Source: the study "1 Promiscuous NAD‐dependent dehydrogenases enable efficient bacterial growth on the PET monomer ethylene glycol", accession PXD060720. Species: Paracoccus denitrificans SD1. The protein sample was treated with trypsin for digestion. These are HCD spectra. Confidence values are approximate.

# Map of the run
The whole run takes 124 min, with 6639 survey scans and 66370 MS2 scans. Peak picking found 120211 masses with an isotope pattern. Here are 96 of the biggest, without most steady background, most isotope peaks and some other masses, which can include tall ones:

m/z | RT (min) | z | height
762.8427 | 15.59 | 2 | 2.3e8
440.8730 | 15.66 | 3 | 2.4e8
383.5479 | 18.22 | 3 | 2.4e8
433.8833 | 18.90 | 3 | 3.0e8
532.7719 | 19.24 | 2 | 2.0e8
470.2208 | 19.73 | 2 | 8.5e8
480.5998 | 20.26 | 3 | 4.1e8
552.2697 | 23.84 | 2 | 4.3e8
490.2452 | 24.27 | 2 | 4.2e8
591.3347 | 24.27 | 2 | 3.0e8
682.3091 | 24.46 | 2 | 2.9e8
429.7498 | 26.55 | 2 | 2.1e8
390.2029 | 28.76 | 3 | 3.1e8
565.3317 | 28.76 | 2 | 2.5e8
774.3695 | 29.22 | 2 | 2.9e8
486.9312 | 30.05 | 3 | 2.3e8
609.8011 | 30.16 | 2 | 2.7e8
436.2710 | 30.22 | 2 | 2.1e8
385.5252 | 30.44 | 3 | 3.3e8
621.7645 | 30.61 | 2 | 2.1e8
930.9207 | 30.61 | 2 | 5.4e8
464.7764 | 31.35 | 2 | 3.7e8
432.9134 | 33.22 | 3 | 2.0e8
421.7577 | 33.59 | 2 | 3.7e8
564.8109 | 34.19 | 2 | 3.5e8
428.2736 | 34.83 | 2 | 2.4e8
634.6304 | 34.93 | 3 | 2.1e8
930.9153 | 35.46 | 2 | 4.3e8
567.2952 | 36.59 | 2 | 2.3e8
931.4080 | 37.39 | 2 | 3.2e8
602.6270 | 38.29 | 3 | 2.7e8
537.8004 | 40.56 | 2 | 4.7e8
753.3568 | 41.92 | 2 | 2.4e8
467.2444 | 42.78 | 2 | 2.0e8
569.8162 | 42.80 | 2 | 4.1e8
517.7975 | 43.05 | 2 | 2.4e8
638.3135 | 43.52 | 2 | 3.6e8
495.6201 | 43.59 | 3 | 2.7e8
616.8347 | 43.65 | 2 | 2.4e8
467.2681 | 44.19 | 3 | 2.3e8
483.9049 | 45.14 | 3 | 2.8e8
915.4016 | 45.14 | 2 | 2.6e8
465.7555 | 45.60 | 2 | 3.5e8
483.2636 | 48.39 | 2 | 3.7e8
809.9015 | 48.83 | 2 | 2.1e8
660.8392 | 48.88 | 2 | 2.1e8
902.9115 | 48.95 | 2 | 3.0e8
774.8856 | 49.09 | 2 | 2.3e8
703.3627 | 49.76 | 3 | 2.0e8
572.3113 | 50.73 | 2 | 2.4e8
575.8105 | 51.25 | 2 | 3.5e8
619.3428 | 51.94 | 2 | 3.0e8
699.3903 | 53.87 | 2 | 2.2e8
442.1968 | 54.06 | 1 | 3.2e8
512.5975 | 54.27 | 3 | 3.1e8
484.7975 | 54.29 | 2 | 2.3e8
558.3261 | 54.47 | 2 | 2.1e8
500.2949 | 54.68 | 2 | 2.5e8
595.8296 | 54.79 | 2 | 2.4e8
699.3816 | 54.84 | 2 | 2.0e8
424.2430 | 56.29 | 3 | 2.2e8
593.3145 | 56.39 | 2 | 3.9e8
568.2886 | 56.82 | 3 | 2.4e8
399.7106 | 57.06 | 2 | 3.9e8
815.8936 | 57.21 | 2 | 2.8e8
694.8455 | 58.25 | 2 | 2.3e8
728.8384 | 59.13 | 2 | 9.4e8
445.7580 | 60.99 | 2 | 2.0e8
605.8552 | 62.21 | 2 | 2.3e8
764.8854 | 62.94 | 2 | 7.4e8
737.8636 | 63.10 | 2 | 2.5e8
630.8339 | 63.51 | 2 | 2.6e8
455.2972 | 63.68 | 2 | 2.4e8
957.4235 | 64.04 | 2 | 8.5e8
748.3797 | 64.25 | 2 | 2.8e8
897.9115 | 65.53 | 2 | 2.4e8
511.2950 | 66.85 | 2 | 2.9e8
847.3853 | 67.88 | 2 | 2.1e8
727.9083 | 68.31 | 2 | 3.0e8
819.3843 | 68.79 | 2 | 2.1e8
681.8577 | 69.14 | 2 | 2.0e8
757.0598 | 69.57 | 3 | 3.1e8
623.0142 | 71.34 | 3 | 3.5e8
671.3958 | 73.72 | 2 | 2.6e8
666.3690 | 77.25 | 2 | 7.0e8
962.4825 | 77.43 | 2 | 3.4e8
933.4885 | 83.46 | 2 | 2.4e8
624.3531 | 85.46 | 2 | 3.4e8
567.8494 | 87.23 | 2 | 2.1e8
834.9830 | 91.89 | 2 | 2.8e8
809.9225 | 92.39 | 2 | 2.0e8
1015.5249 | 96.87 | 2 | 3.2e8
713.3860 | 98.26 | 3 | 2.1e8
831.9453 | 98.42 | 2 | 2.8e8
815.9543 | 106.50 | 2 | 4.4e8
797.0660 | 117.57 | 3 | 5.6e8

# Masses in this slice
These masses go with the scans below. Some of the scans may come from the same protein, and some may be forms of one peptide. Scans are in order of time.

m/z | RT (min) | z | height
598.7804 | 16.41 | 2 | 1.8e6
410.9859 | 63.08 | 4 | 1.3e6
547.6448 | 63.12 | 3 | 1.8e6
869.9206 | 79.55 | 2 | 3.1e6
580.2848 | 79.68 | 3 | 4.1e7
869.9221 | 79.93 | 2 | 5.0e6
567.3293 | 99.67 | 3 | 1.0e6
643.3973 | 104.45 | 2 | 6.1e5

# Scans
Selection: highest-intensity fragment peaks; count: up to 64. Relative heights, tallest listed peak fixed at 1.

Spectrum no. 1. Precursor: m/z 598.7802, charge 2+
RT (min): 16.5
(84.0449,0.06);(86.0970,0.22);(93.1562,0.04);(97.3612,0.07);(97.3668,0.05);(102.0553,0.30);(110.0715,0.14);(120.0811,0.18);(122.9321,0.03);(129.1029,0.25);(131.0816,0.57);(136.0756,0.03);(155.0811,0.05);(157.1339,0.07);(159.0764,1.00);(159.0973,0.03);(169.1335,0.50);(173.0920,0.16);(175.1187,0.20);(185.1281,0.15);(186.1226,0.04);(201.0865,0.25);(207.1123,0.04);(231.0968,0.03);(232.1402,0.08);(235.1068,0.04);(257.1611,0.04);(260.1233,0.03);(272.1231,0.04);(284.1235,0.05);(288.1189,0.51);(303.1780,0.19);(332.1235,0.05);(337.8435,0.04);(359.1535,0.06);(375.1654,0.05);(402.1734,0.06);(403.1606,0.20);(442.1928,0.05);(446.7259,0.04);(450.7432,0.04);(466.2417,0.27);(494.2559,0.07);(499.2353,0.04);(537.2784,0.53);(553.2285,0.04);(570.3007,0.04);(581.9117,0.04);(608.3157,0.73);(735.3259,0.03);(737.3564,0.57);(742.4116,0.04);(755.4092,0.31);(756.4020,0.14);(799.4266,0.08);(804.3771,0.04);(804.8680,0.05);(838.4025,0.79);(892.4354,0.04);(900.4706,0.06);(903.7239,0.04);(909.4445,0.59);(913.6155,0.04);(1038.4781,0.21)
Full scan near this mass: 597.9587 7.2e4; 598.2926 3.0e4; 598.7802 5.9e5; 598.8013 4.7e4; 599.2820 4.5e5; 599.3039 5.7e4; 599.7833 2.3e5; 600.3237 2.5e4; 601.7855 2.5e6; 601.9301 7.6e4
Ions assigned: immonium E-H2O at 84.0449, immonium E at 102.0553, a2 at 131.0816, immonium Y at 136.0756, internal AT-H2O at 155.0811, b2 at 159.0764, internal AT at 173.0920, y1 at 175.1187, internal AE at 201.0865, internal AY-CO at 207.1123, internal TE at 231.0968, y2 at 232.1402, internal AY at 235.1068, a3 at 260.1233, internal AEA at 272.1231, b3 at 288.1189, y3 at 303.1780, b4 at 359.1535, b5-H2O at 442.1928, y4 at 466.2417, y5 at 537.2784, y6 at 608.3157, y7 at 737.3564, y8 at 838.4025, y9 at 909.4445, y10 at 1038.4781
Peptide: SAEATEAAYAGR
Reliability: 99%
Protein: Sugar transferase (Pden_0533, A1AZF1)

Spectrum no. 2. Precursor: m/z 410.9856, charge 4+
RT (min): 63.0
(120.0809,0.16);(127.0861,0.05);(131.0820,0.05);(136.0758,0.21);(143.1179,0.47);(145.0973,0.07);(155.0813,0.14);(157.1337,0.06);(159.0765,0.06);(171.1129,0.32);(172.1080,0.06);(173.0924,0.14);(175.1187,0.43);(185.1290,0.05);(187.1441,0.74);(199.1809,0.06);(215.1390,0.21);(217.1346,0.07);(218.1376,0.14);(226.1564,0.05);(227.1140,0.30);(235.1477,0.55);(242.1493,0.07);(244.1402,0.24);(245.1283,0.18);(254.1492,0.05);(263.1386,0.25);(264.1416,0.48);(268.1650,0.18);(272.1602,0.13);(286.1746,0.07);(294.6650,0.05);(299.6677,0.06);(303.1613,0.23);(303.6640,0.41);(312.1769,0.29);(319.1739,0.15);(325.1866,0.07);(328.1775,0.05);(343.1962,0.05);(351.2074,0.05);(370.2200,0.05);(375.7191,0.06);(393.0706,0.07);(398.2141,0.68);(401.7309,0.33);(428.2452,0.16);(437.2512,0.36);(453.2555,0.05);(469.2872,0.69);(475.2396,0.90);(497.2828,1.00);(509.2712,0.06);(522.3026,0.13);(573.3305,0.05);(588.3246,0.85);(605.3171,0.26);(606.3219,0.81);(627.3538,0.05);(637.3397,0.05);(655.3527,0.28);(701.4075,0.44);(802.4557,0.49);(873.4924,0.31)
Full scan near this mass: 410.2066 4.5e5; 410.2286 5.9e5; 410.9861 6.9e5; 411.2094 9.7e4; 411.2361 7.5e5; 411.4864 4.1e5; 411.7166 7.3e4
Ions assigned: internal PG-CO at 127.0861, internal TG-CO at 131.0820, immonium Y at 136.0758, internal GL-CO at 143.1179, internal AT-CO at 145.0973, internal PG at 155.0813, internal LA-CO at 157.1337, internal TG at 159.0765, internal GL at 171.1129, internal AT at 173.0924, y1 at 175.1187, internal LA at 185.1290, internal TL-CO at 187.1441, internal TL at 215.1390, b2-NH3 at 227.1140, internal GLA at 242.1493, b2 at 244.1402, internal PGV at 254.1492, internal LAT-H2O at 268.1650, internal TGL at 272.1602, internal LAT at 286.1746, y4^2+ at 294.6650, b6^2+ at 299.6677, y2 at 312.1769, b7-H2O^2+ at 319.1739, b7^2+ at 328.1775, internal TGLA at 343.1962, y5^2+ at 351.2074, a4 at 370.2200, b8-H2O^2+ at 375.7191, b4 at 398.2141, y6^2+ at 401.7309, y7-H2O^2+ at 428.2452, y7^2+ at 437.2512, a5 at 469.2872, y3 at 475.2396, b5 at 497.2828, y9^2+ at 522.3026, y4 at 588.3246, a7 at 627.3538, b7-H2O at 637.3397, b7 at 655.3527, y5 at 701.4075, y6 at 802.4557, y7 at 873.4924
Peptide: SRPGVTGLATLIYHR
Reliability: 99%
Protein: Sugar transferase (Pden_0533, A1AZF1)

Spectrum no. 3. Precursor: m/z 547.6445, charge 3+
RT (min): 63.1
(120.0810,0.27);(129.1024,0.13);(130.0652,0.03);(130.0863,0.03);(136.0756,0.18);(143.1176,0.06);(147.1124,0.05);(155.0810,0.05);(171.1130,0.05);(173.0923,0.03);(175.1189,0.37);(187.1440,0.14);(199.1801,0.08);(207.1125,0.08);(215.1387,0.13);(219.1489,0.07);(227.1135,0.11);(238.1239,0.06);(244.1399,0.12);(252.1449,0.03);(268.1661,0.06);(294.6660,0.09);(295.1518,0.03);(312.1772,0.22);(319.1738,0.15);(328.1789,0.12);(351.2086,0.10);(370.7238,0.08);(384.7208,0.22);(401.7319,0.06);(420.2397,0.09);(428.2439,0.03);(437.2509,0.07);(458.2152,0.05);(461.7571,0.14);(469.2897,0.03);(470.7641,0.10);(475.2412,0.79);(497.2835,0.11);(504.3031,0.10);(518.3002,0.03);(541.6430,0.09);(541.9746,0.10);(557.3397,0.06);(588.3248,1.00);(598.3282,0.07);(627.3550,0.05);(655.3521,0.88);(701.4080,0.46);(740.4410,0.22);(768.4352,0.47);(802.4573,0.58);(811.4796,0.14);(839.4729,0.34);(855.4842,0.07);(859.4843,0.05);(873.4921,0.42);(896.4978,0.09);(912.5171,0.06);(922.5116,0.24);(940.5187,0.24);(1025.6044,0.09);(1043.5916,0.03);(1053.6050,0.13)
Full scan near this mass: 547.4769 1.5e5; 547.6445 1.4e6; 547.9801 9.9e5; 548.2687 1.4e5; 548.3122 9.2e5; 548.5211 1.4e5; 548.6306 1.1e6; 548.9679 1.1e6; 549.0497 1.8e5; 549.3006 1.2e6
The same neutral mass as scan 2, at another charge and at about the same time. Shared peaks include scan 2's y4, y4^2+, y5, y5^2+, y6, y6^2+, y7 and y7^2+.
Ions assigned: immonium Y at 136.0756, internal GL-CO at 143.1176, internal PG at 155.0810, internal GL at 171.1130, internal AT at 173.0923, y1 at 175.1189, internal TL-CO at 187.1440, internal TL at 215.1387, b2-NH3 at 227.1135, y3^2+ at 238.1239, b2 at 244.1399, y4^2+ at 294.6660, y2-NH3 at 295.1518, y2 at 312.1772, b7-H2O^2+ at 319.1738, b7^2+ at 328.1789, y5^2+ at 351.2086, b8^2+ at 384.7208, y6^2+ at 401.7319, b9^2+ at 420.2397, y7-H2O^2+ at 428.2439, y7^2+ at 437.2509, y3-NH3 at 458.2152, b10-H2O^2+ at 461.7571, a5 at 469.2897, b10^2+ at 470.7641, y3 at 475.2412, b5 at 497.2835, b11-H2O^2+ at 518.3002, precursor-H2O^3+ at 541.6430, precursor-NH3^3+ at 541.9746, y4 at 588.3248, b6 at 598.3282, a7 at 627.3550, b7 at 655.3521, y5 at 701.4080, a8 at 740.4410, b8 at 768.4352, y6 at 802.4573, a9 at 811.4796, b9 at 839.4729, y7-H2O at 855.4842, y7 at 873.4921, b10-H2O at 922.5116, b10 at 940.5187, a11 at 1025.6044, y9 at 1043.5916, b11 at 1053.6050
Peptide: SRPGVTGLATLIYHR
Reliability: 99%
Protein: Sugar transferase (Pden_0533, A1AZF1)

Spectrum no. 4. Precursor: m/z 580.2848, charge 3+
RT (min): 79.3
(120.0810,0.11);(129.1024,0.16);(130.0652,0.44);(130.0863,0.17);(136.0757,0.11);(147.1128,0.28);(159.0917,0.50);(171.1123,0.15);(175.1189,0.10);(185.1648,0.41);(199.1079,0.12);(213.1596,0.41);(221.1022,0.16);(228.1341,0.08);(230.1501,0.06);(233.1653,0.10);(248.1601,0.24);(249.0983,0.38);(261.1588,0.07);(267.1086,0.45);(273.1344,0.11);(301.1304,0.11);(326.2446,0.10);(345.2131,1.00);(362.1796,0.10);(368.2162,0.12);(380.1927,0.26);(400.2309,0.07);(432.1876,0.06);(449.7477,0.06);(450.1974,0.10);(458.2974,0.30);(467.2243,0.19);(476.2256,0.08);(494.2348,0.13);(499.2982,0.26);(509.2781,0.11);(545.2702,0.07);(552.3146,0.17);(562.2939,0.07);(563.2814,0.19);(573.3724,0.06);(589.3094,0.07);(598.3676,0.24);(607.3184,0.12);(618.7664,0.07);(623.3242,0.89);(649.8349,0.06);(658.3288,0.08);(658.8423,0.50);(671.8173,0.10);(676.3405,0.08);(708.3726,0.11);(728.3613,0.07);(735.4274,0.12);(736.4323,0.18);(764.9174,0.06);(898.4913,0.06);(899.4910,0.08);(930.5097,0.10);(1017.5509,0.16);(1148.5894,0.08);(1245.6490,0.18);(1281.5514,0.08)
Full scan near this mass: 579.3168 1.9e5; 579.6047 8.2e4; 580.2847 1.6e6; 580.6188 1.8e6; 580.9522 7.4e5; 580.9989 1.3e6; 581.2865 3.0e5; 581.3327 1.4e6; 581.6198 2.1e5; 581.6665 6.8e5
Ions assigned: y1-H2O at 129.1024, y1-NH3 at 130.0863, immonium Y at 136.0757, y1 at 147.1128, y2-H2O at 230.1501, y2 at 248.1601, y3 at 345.2131, y4 at 458.2974, b13 at 1281.5514
Peptide: SAEATEAAYAGRCLPTK
Reliability: 55%
Protein: Sugar transferase (Pden_0533, A1AZF1), if the peptide is right
Probably mixed in: VLLVAPMSGHYATLLR (3+), giving y1 at 175.1189, b2 at 213.1596, b3 at 326.2446, y5 at 573.3724, y6 at 736.4323, y8 at 930.5097, y9 at 1017.5509, y10 at 1148.5894

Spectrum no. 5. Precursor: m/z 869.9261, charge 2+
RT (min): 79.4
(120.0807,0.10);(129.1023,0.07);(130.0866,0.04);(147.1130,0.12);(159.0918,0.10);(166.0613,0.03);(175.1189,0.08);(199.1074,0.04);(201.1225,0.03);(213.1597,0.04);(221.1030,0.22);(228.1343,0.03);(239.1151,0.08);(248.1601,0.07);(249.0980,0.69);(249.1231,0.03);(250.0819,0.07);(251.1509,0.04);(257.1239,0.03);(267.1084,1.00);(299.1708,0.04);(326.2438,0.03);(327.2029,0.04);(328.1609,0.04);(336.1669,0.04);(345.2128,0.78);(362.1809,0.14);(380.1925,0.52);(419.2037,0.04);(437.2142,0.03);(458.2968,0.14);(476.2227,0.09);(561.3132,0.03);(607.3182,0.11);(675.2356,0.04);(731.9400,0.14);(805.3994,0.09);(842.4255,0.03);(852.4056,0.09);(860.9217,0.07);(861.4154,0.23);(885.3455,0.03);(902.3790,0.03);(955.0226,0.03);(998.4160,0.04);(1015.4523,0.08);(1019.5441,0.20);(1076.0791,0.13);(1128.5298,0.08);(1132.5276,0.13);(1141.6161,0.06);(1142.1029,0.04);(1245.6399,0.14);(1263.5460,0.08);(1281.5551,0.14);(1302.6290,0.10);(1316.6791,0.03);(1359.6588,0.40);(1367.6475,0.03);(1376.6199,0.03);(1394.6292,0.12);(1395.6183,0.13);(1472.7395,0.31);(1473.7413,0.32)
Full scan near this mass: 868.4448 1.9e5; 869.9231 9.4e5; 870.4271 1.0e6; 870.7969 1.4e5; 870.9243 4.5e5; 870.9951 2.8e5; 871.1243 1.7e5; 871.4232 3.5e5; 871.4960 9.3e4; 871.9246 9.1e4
Ions assigned: y1-H2O at 129.1023, y1-NH3 at 130.0866, y1 at 147.1130, y2 at 248.1601, y3-H2O at 327.2029, y3 at 345.2128, y4 at 458.2968, y5 at 561.3132, precursor-H2O^2+ at 860.9217, precursor-NH3^2+ at 861.4154, b13-H2O at 1263.5460, b13 at 1281.5551, b14-H2O at 1376.6199, b14 at 1394.6292
Peptide: SAEATEAAYAGRCLPTK
Reliability: 30%
Protein: Sugar transferase (Pden_0533, A1AZF1), if the peptide is right

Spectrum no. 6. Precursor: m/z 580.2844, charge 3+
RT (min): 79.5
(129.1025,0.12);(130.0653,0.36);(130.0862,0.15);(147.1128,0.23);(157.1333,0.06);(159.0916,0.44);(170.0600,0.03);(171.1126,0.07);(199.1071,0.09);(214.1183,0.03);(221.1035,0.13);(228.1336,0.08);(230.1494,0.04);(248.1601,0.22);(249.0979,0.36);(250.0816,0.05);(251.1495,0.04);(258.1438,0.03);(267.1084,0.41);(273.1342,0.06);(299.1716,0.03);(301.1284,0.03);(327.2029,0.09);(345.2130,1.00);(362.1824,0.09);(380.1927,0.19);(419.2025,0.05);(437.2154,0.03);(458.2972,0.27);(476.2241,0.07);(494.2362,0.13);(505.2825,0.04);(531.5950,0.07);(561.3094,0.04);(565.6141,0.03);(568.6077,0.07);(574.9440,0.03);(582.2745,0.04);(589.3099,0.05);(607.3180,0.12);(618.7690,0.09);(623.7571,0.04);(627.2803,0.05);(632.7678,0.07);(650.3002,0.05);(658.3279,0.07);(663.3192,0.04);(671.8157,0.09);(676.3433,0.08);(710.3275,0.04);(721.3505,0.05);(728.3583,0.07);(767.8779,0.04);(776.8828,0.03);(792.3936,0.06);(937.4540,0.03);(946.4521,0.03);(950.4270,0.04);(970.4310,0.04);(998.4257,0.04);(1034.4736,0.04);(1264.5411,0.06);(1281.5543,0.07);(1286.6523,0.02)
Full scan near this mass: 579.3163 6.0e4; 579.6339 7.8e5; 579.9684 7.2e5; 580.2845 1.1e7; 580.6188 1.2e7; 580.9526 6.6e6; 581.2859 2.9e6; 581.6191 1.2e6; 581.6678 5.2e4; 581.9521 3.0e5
Ions assigned: y1-H2O at 129.1025, y1-NH3 at 130.0862, y1 at 147.1128, y2-H2O at 230.1494, y2 at 248.1601, y3-H2O at 327.2029, y3 at 345.2130, y4 at 458.2972, y5 at 561.3094, b13-NH3^2+ at 632.7678, b13 at 1281.5543
Peptide: SAEATEAAYAGRCLPTK
Reliability: 60%
Protein: Sugar transferase (Pden_0533, A1AZF1), if the peptide is right

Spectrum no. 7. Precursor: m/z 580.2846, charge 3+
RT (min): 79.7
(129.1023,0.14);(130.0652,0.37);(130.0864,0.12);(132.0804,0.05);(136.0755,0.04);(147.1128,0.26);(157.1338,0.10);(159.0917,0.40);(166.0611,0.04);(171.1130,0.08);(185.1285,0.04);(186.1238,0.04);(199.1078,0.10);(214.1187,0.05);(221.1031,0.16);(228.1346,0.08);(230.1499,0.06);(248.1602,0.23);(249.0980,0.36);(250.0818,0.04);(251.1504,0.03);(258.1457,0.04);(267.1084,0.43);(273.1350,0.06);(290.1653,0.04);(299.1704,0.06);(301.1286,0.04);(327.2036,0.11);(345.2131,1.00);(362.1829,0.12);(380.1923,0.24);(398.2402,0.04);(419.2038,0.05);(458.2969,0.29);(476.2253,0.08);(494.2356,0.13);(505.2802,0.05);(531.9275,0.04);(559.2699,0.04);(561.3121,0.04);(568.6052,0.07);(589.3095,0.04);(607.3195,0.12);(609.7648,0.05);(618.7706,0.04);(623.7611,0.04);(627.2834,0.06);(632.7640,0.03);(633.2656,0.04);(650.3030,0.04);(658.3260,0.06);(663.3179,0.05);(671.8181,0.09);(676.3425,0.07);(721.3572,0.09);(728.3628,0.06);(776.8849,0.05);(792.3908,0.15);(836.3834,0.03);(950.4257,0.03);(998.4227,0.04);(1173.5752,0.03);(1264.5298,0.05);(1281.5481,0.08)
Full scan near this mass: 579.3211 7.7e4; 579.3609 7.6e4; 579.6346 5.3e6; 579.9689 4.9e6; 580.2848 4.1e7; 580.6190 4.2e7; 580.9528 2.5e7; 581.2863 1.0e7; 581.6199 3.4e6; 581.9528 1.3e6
Ions assigned: y1-H2O at 129.1023, y1-NH3 at 130.0864, immonium Y at 136.0755, y1 at 147.1128, y2-H2O at 230.1499, y2 at 248.1602, y3-H2O at 327.2036, y3 at 345.2131, y4 at 458.2969, y5 at 561.3121, b13-NH3^2+ at 632.7640, b13-NH3^2+ M+1 at 633.2656, b13-NH3 at 1264.5298, b13 at 1281.5481
Peptide: SAEATEAAYAGRCLPTK
Reliability: 80%
Protein: Sugar transferase (Pden_0533, A1AZF1), if the peptide is right

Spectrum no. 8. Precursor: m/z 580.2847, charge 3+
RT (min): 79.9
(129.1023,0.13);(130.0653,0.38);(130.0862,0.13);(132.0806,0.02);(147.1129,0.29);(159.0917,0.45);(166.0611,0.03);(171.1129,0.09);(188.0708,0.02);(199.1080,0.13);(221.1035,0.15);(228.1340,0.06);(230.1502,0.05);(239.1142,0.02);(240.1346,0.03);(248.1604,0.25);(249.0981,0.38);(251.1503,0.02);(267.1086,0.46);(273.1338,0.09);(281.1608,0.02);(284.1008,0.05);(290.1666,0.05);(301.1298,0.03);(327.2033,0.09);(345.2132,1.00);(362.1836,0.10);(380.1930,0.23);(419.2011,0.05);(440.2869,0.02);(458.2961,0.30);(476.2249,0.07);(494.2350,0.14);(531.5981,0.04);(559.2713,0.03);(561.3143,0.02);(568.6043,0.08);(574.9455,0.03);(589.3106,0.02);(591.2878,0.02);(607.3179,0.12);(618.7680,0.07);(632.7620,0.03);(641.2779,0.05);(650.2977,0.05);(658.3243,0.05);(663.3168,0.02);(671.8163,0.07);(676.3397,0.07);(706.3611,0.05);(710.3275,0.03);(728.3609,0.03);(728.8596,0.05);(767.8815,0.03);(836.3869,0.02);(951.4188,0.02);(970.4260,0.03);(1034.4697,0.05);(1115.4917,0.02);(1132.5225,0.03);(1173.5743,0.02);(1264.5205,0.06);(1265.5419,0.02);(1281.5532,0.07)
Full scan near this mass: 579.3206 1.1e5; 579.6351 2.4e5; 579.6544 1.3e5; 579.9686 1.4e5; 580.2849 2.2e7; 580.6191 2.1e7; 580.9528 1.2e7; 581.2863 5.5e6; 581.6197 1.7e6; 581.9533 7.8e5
Ions assigned: y1-H2O at 129.1023, y1-NH3 at 130.0862, y1 at 147.1129, y2-H2O at 230.1502, y2 at 248.1604, y5^2+ at 281.1608, y3-H2O at 327.2033, y3 at 345.2132, y4-H2O at 440.2869, y4 at 458.2961, b13-NH3^2+ at 632.7620, b13^2+ at 641.2779, b13-NH3 at 1264.5205, b13 at 1281.5532
Peptide: SAEATEAAYAGRCLPTK
Reliability: 60%
Protein: Sugar transferase (Pden_0533, A1AZF1), if the peptide is right

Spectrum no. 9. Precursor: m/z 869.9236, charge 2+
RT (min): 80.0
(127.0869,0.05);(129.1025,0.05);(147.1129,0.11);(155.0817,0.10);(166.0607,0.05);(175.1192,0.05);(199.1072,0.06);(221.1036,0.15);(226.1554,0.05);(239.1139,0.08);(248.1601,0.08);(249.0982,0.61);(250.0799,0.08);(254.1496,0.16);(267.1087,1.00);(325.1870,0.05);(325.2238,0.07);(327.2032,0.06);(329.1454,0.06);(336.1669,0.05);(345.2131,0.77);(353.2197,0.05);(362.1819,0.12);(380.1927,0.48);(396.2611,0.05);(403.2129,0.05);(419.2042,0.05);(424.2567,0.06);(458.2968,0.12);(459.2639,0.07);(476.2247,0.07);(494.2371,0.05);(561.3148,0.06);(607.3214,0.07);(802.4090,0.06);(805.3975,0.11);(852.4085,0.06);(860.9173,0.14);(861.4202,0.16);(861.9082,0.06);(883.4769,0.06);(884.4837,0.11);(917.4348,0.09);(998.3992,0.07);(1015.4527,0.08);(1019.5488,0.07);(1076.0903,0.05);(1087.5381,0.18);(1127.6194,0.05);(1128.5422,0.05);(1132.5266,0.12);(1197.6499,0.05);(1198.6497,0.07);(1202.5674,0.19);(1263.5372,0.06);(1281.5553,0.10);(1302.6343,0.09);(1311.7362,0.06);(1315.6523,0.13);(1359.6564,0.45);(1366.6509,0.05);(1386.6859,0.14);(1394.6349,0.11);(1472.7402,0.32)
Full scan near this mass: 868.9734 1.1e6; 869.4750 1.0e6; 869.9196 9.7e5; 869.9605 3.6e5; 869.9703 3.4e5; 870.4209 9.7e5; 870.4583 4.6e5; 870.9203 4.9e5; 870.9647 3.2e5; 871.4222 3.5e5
Ions assigned: y1-H2O at 129.1025, y1 at 147.1129, y2 at 248.1601, y3-H2O at 327.2032, y3 at 345.2131, y4 at 458.2968, precursor-H2O^2+ at 860.9173, precursor-H2O^2+ M+1 at 861.4202, b13-H2O at 1263.5372, b13 at 1281.5553, b14 at 1394.6349
Peptide: SAEATEAAYAGRCLPTK
Reliability: 50%
Protein: Sugar transferase (Pden_0533, A1AZF1), if the peptide is right

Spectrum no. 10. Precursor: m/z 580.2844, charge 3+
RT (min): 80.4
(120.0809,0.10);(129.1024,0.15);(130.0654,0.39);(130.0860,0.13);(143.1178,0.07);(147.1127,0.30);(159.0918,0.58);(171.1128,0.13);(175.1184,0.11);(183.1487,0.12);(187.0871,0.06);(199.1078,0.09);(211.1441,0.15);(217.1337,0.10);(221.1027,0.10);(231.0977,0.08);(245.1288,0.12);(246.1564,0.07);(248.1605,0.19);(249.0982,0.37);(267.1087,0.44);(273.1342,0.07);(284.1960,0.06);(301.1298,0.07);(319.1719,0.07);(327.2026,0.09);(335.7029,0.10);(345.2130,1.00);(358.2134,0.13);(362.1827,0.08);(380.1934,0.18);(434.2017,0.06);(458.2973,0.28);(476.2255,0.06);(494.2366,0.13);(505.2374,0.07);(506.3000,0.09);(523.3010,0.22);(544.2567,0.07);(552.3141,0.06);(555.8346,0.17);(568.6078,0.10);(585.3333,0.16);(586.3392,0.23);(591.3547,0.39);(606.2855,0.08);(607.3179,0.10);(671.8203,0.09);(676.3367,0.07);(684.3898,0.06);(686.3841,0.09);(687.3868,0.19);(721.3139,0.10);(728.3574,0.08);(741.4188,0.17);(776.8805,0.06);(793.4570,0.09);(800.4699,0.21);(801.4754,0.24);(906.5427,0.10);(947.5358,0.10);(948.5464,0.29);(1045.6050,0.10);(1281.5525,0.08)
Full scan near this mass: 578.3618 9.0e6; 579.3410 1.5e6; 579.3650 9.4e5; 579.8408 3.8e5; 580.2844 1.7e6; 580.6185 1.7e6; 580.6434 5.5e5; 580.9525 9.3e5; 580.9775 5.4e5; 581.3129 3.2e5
Ions assigned: y1-H2O at 129.1024, y1-NH3 at 130.0860, y1 at 147.1127, y2 at 248.1605, y3-H2O at 327.2026, y3 at 345.2130, y4 at 458.2973, b13 at 1281.5525
Peptide: SAEATEAAYAGRCLPTK
Reliability: 65%
Protein: Sugar transferase (Pden_0533, A1AZF1), if the peptide is right

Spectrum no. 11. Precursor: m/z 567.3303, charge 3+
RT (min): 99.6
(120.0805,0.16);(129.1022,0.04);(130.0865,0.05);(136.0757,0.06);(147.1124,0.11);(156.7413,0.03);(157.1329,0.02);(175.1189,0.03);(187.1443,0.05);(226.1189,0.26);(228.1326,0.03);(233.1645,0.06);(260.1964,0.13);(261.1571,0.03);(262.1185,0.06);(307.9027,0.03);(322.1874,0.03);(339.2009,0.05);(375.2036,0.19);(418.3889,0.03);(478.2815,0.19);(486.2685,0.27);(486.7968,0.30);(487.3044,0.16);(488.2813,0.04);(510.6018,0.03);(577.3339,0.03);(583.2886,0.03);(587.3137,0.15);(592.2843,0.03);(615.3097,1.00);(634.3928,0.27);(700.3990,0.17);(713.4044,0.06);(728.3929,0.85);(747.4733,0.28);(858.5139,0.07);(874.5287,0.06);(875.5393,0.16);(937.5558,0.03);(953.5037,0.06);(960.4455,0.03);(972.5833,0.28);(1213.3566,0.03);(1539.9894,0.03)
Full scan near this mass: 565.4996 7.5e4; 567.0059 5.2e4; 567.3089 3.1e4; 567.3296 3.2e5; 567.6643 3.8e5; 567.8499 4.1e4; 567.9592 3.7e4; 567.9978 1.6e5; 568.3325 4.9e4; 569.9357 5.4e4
Ions assigned: immonium F at 120.0805, y1-H2O at 129.1022, y1-NH3 at 130.0865, y1 at 147.1124, y3^2+ at 187.1443, internal PQ at 226.1189, internal NI at 228.1326, internal LF-CO at 233.1645, y2 at 260.1964, internal LF at 261.1571, internal FN at 262.1185, internal LPQ at 339.2009, internal LFN at 375.2036, y8-NH3^2+ at 478.2815, b4 at 486.2685, y8^2+ at 486.7968, a5 at 587.3137, b5 at 615.3097, y5 at 634.3928, a6 at 700.3990, y12-NH3^2+ at 713.4044, b6 at 728.3929, y6 at 747.4733, y7-NH3 at 858.5139, y7 at 875.5393, b8 at 953.5037, y8 at 972.5833
Peptide: TRIDELPQLFNILK
Reliability: 99%
Protein: Sugar transferase (Pden_0533, A1AZF1)

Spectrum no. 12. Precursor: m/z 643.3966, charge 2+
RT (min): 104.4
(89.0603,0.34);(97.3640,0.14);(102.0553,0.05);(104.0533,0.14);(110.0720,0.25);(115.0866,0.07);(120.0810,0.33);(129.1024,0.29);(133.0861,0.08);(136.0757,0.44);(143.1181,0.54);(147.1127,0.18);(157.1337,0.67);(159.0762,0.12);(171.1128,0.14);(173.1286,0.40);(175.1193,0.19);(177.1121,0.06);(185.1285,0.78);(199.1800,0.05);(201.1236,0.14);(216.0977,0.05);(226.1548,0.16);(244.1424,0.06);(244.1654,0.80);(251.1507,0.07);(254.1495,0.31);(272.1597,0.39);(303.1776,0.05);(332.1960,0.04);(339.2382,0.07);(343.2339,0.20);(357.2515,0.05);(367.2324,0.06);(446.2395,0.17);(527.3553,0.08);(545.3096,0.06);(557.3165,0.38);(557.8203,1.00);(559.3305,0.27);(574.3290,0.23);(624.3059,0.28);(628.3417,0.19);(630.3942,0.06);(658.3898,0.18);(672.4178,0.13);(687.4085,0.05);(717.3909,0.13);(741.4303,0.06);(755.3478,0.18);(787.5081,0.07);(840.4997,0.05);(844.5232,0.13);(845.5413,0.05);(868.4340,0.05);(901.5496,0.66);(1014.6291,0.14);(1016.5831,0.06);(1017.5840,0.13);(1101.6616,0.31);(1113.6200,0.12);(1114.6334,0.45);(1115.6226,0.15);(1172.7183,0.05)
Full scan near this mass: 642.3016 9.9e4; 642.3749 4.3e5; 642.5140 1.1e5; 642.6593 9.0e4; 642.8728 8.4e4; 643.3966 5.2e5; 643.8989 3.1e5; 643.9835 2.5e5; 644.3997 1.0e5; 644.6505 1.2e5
Ions assigned: immonium F at 120.0810, y1-H2O at 129.1024, y1 at 147.1127, a2 at 157.1337, b2 at 185.1285, y2-H2O at 226.1548, y2 at 244.1654, b3-H2O at 254.1495, b3 at 272.1597, internal FLA at 332.1960, y3 at 343.2339, b4-H2O at 367.2324, y5 at 527.3553, b7-H2O at 628.3417, b8-H2O at 741.4303, y7 at 787.5081, y8 at 844.5232, y9 at 901.5496, y10 at 1014.6291, y11 at 1101.6616
Peptide: LASLGGFLALVPK
Reliability: 99%
Protein: Phosphonate metabolism protein (Pden_4775, A1BBE2)

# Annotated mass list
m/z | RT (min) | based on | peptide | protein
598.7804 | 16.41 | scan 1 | SAEATEAAYAGR | Sugar transferase (A1AZF1)
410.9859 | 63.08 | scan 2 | SRPGVTGLATLIYHR | Sugar transferase (A1AZF1)
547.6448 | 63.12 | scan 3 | SRPGVTGLATLIYHR | Sugar transferase (A1AZF1)
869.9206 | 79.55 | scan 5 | SAEATEAAYAGRCLPTK (only a guess) | Sugar transferase (A1AZF1), if the peptide is right
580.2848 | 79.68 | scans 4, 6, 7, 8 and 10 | SAEATEAAYAGRCLPTK (uncertain) | Sugar transferase (A1AZF1), if the peptide is right
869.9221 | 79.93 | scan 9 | SAEATEAAYAGRCLPTK (only a guess) | Sugar transferase (A1AZF1), if the peptide is right
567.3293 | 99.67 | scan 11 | TRIDELPQLFNILK | Sugar transferase (A1AZF1)
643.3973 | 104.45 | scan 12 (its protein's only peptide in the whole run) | LASLGGFLALVPK | Phosphonate metabolism protein (A1BBE2) (rests on one peptide)

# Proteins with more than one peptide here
- Scans 1, 2, 3 and 11: 3 peptides of Sugar transferase (Pden_0533, A1AZF1). These scans cover residues 126-139, 168-182 and 193-204 of its 249 residues. Scans 4, 5, 6, 7, 8, 9 and 10 may belong here too.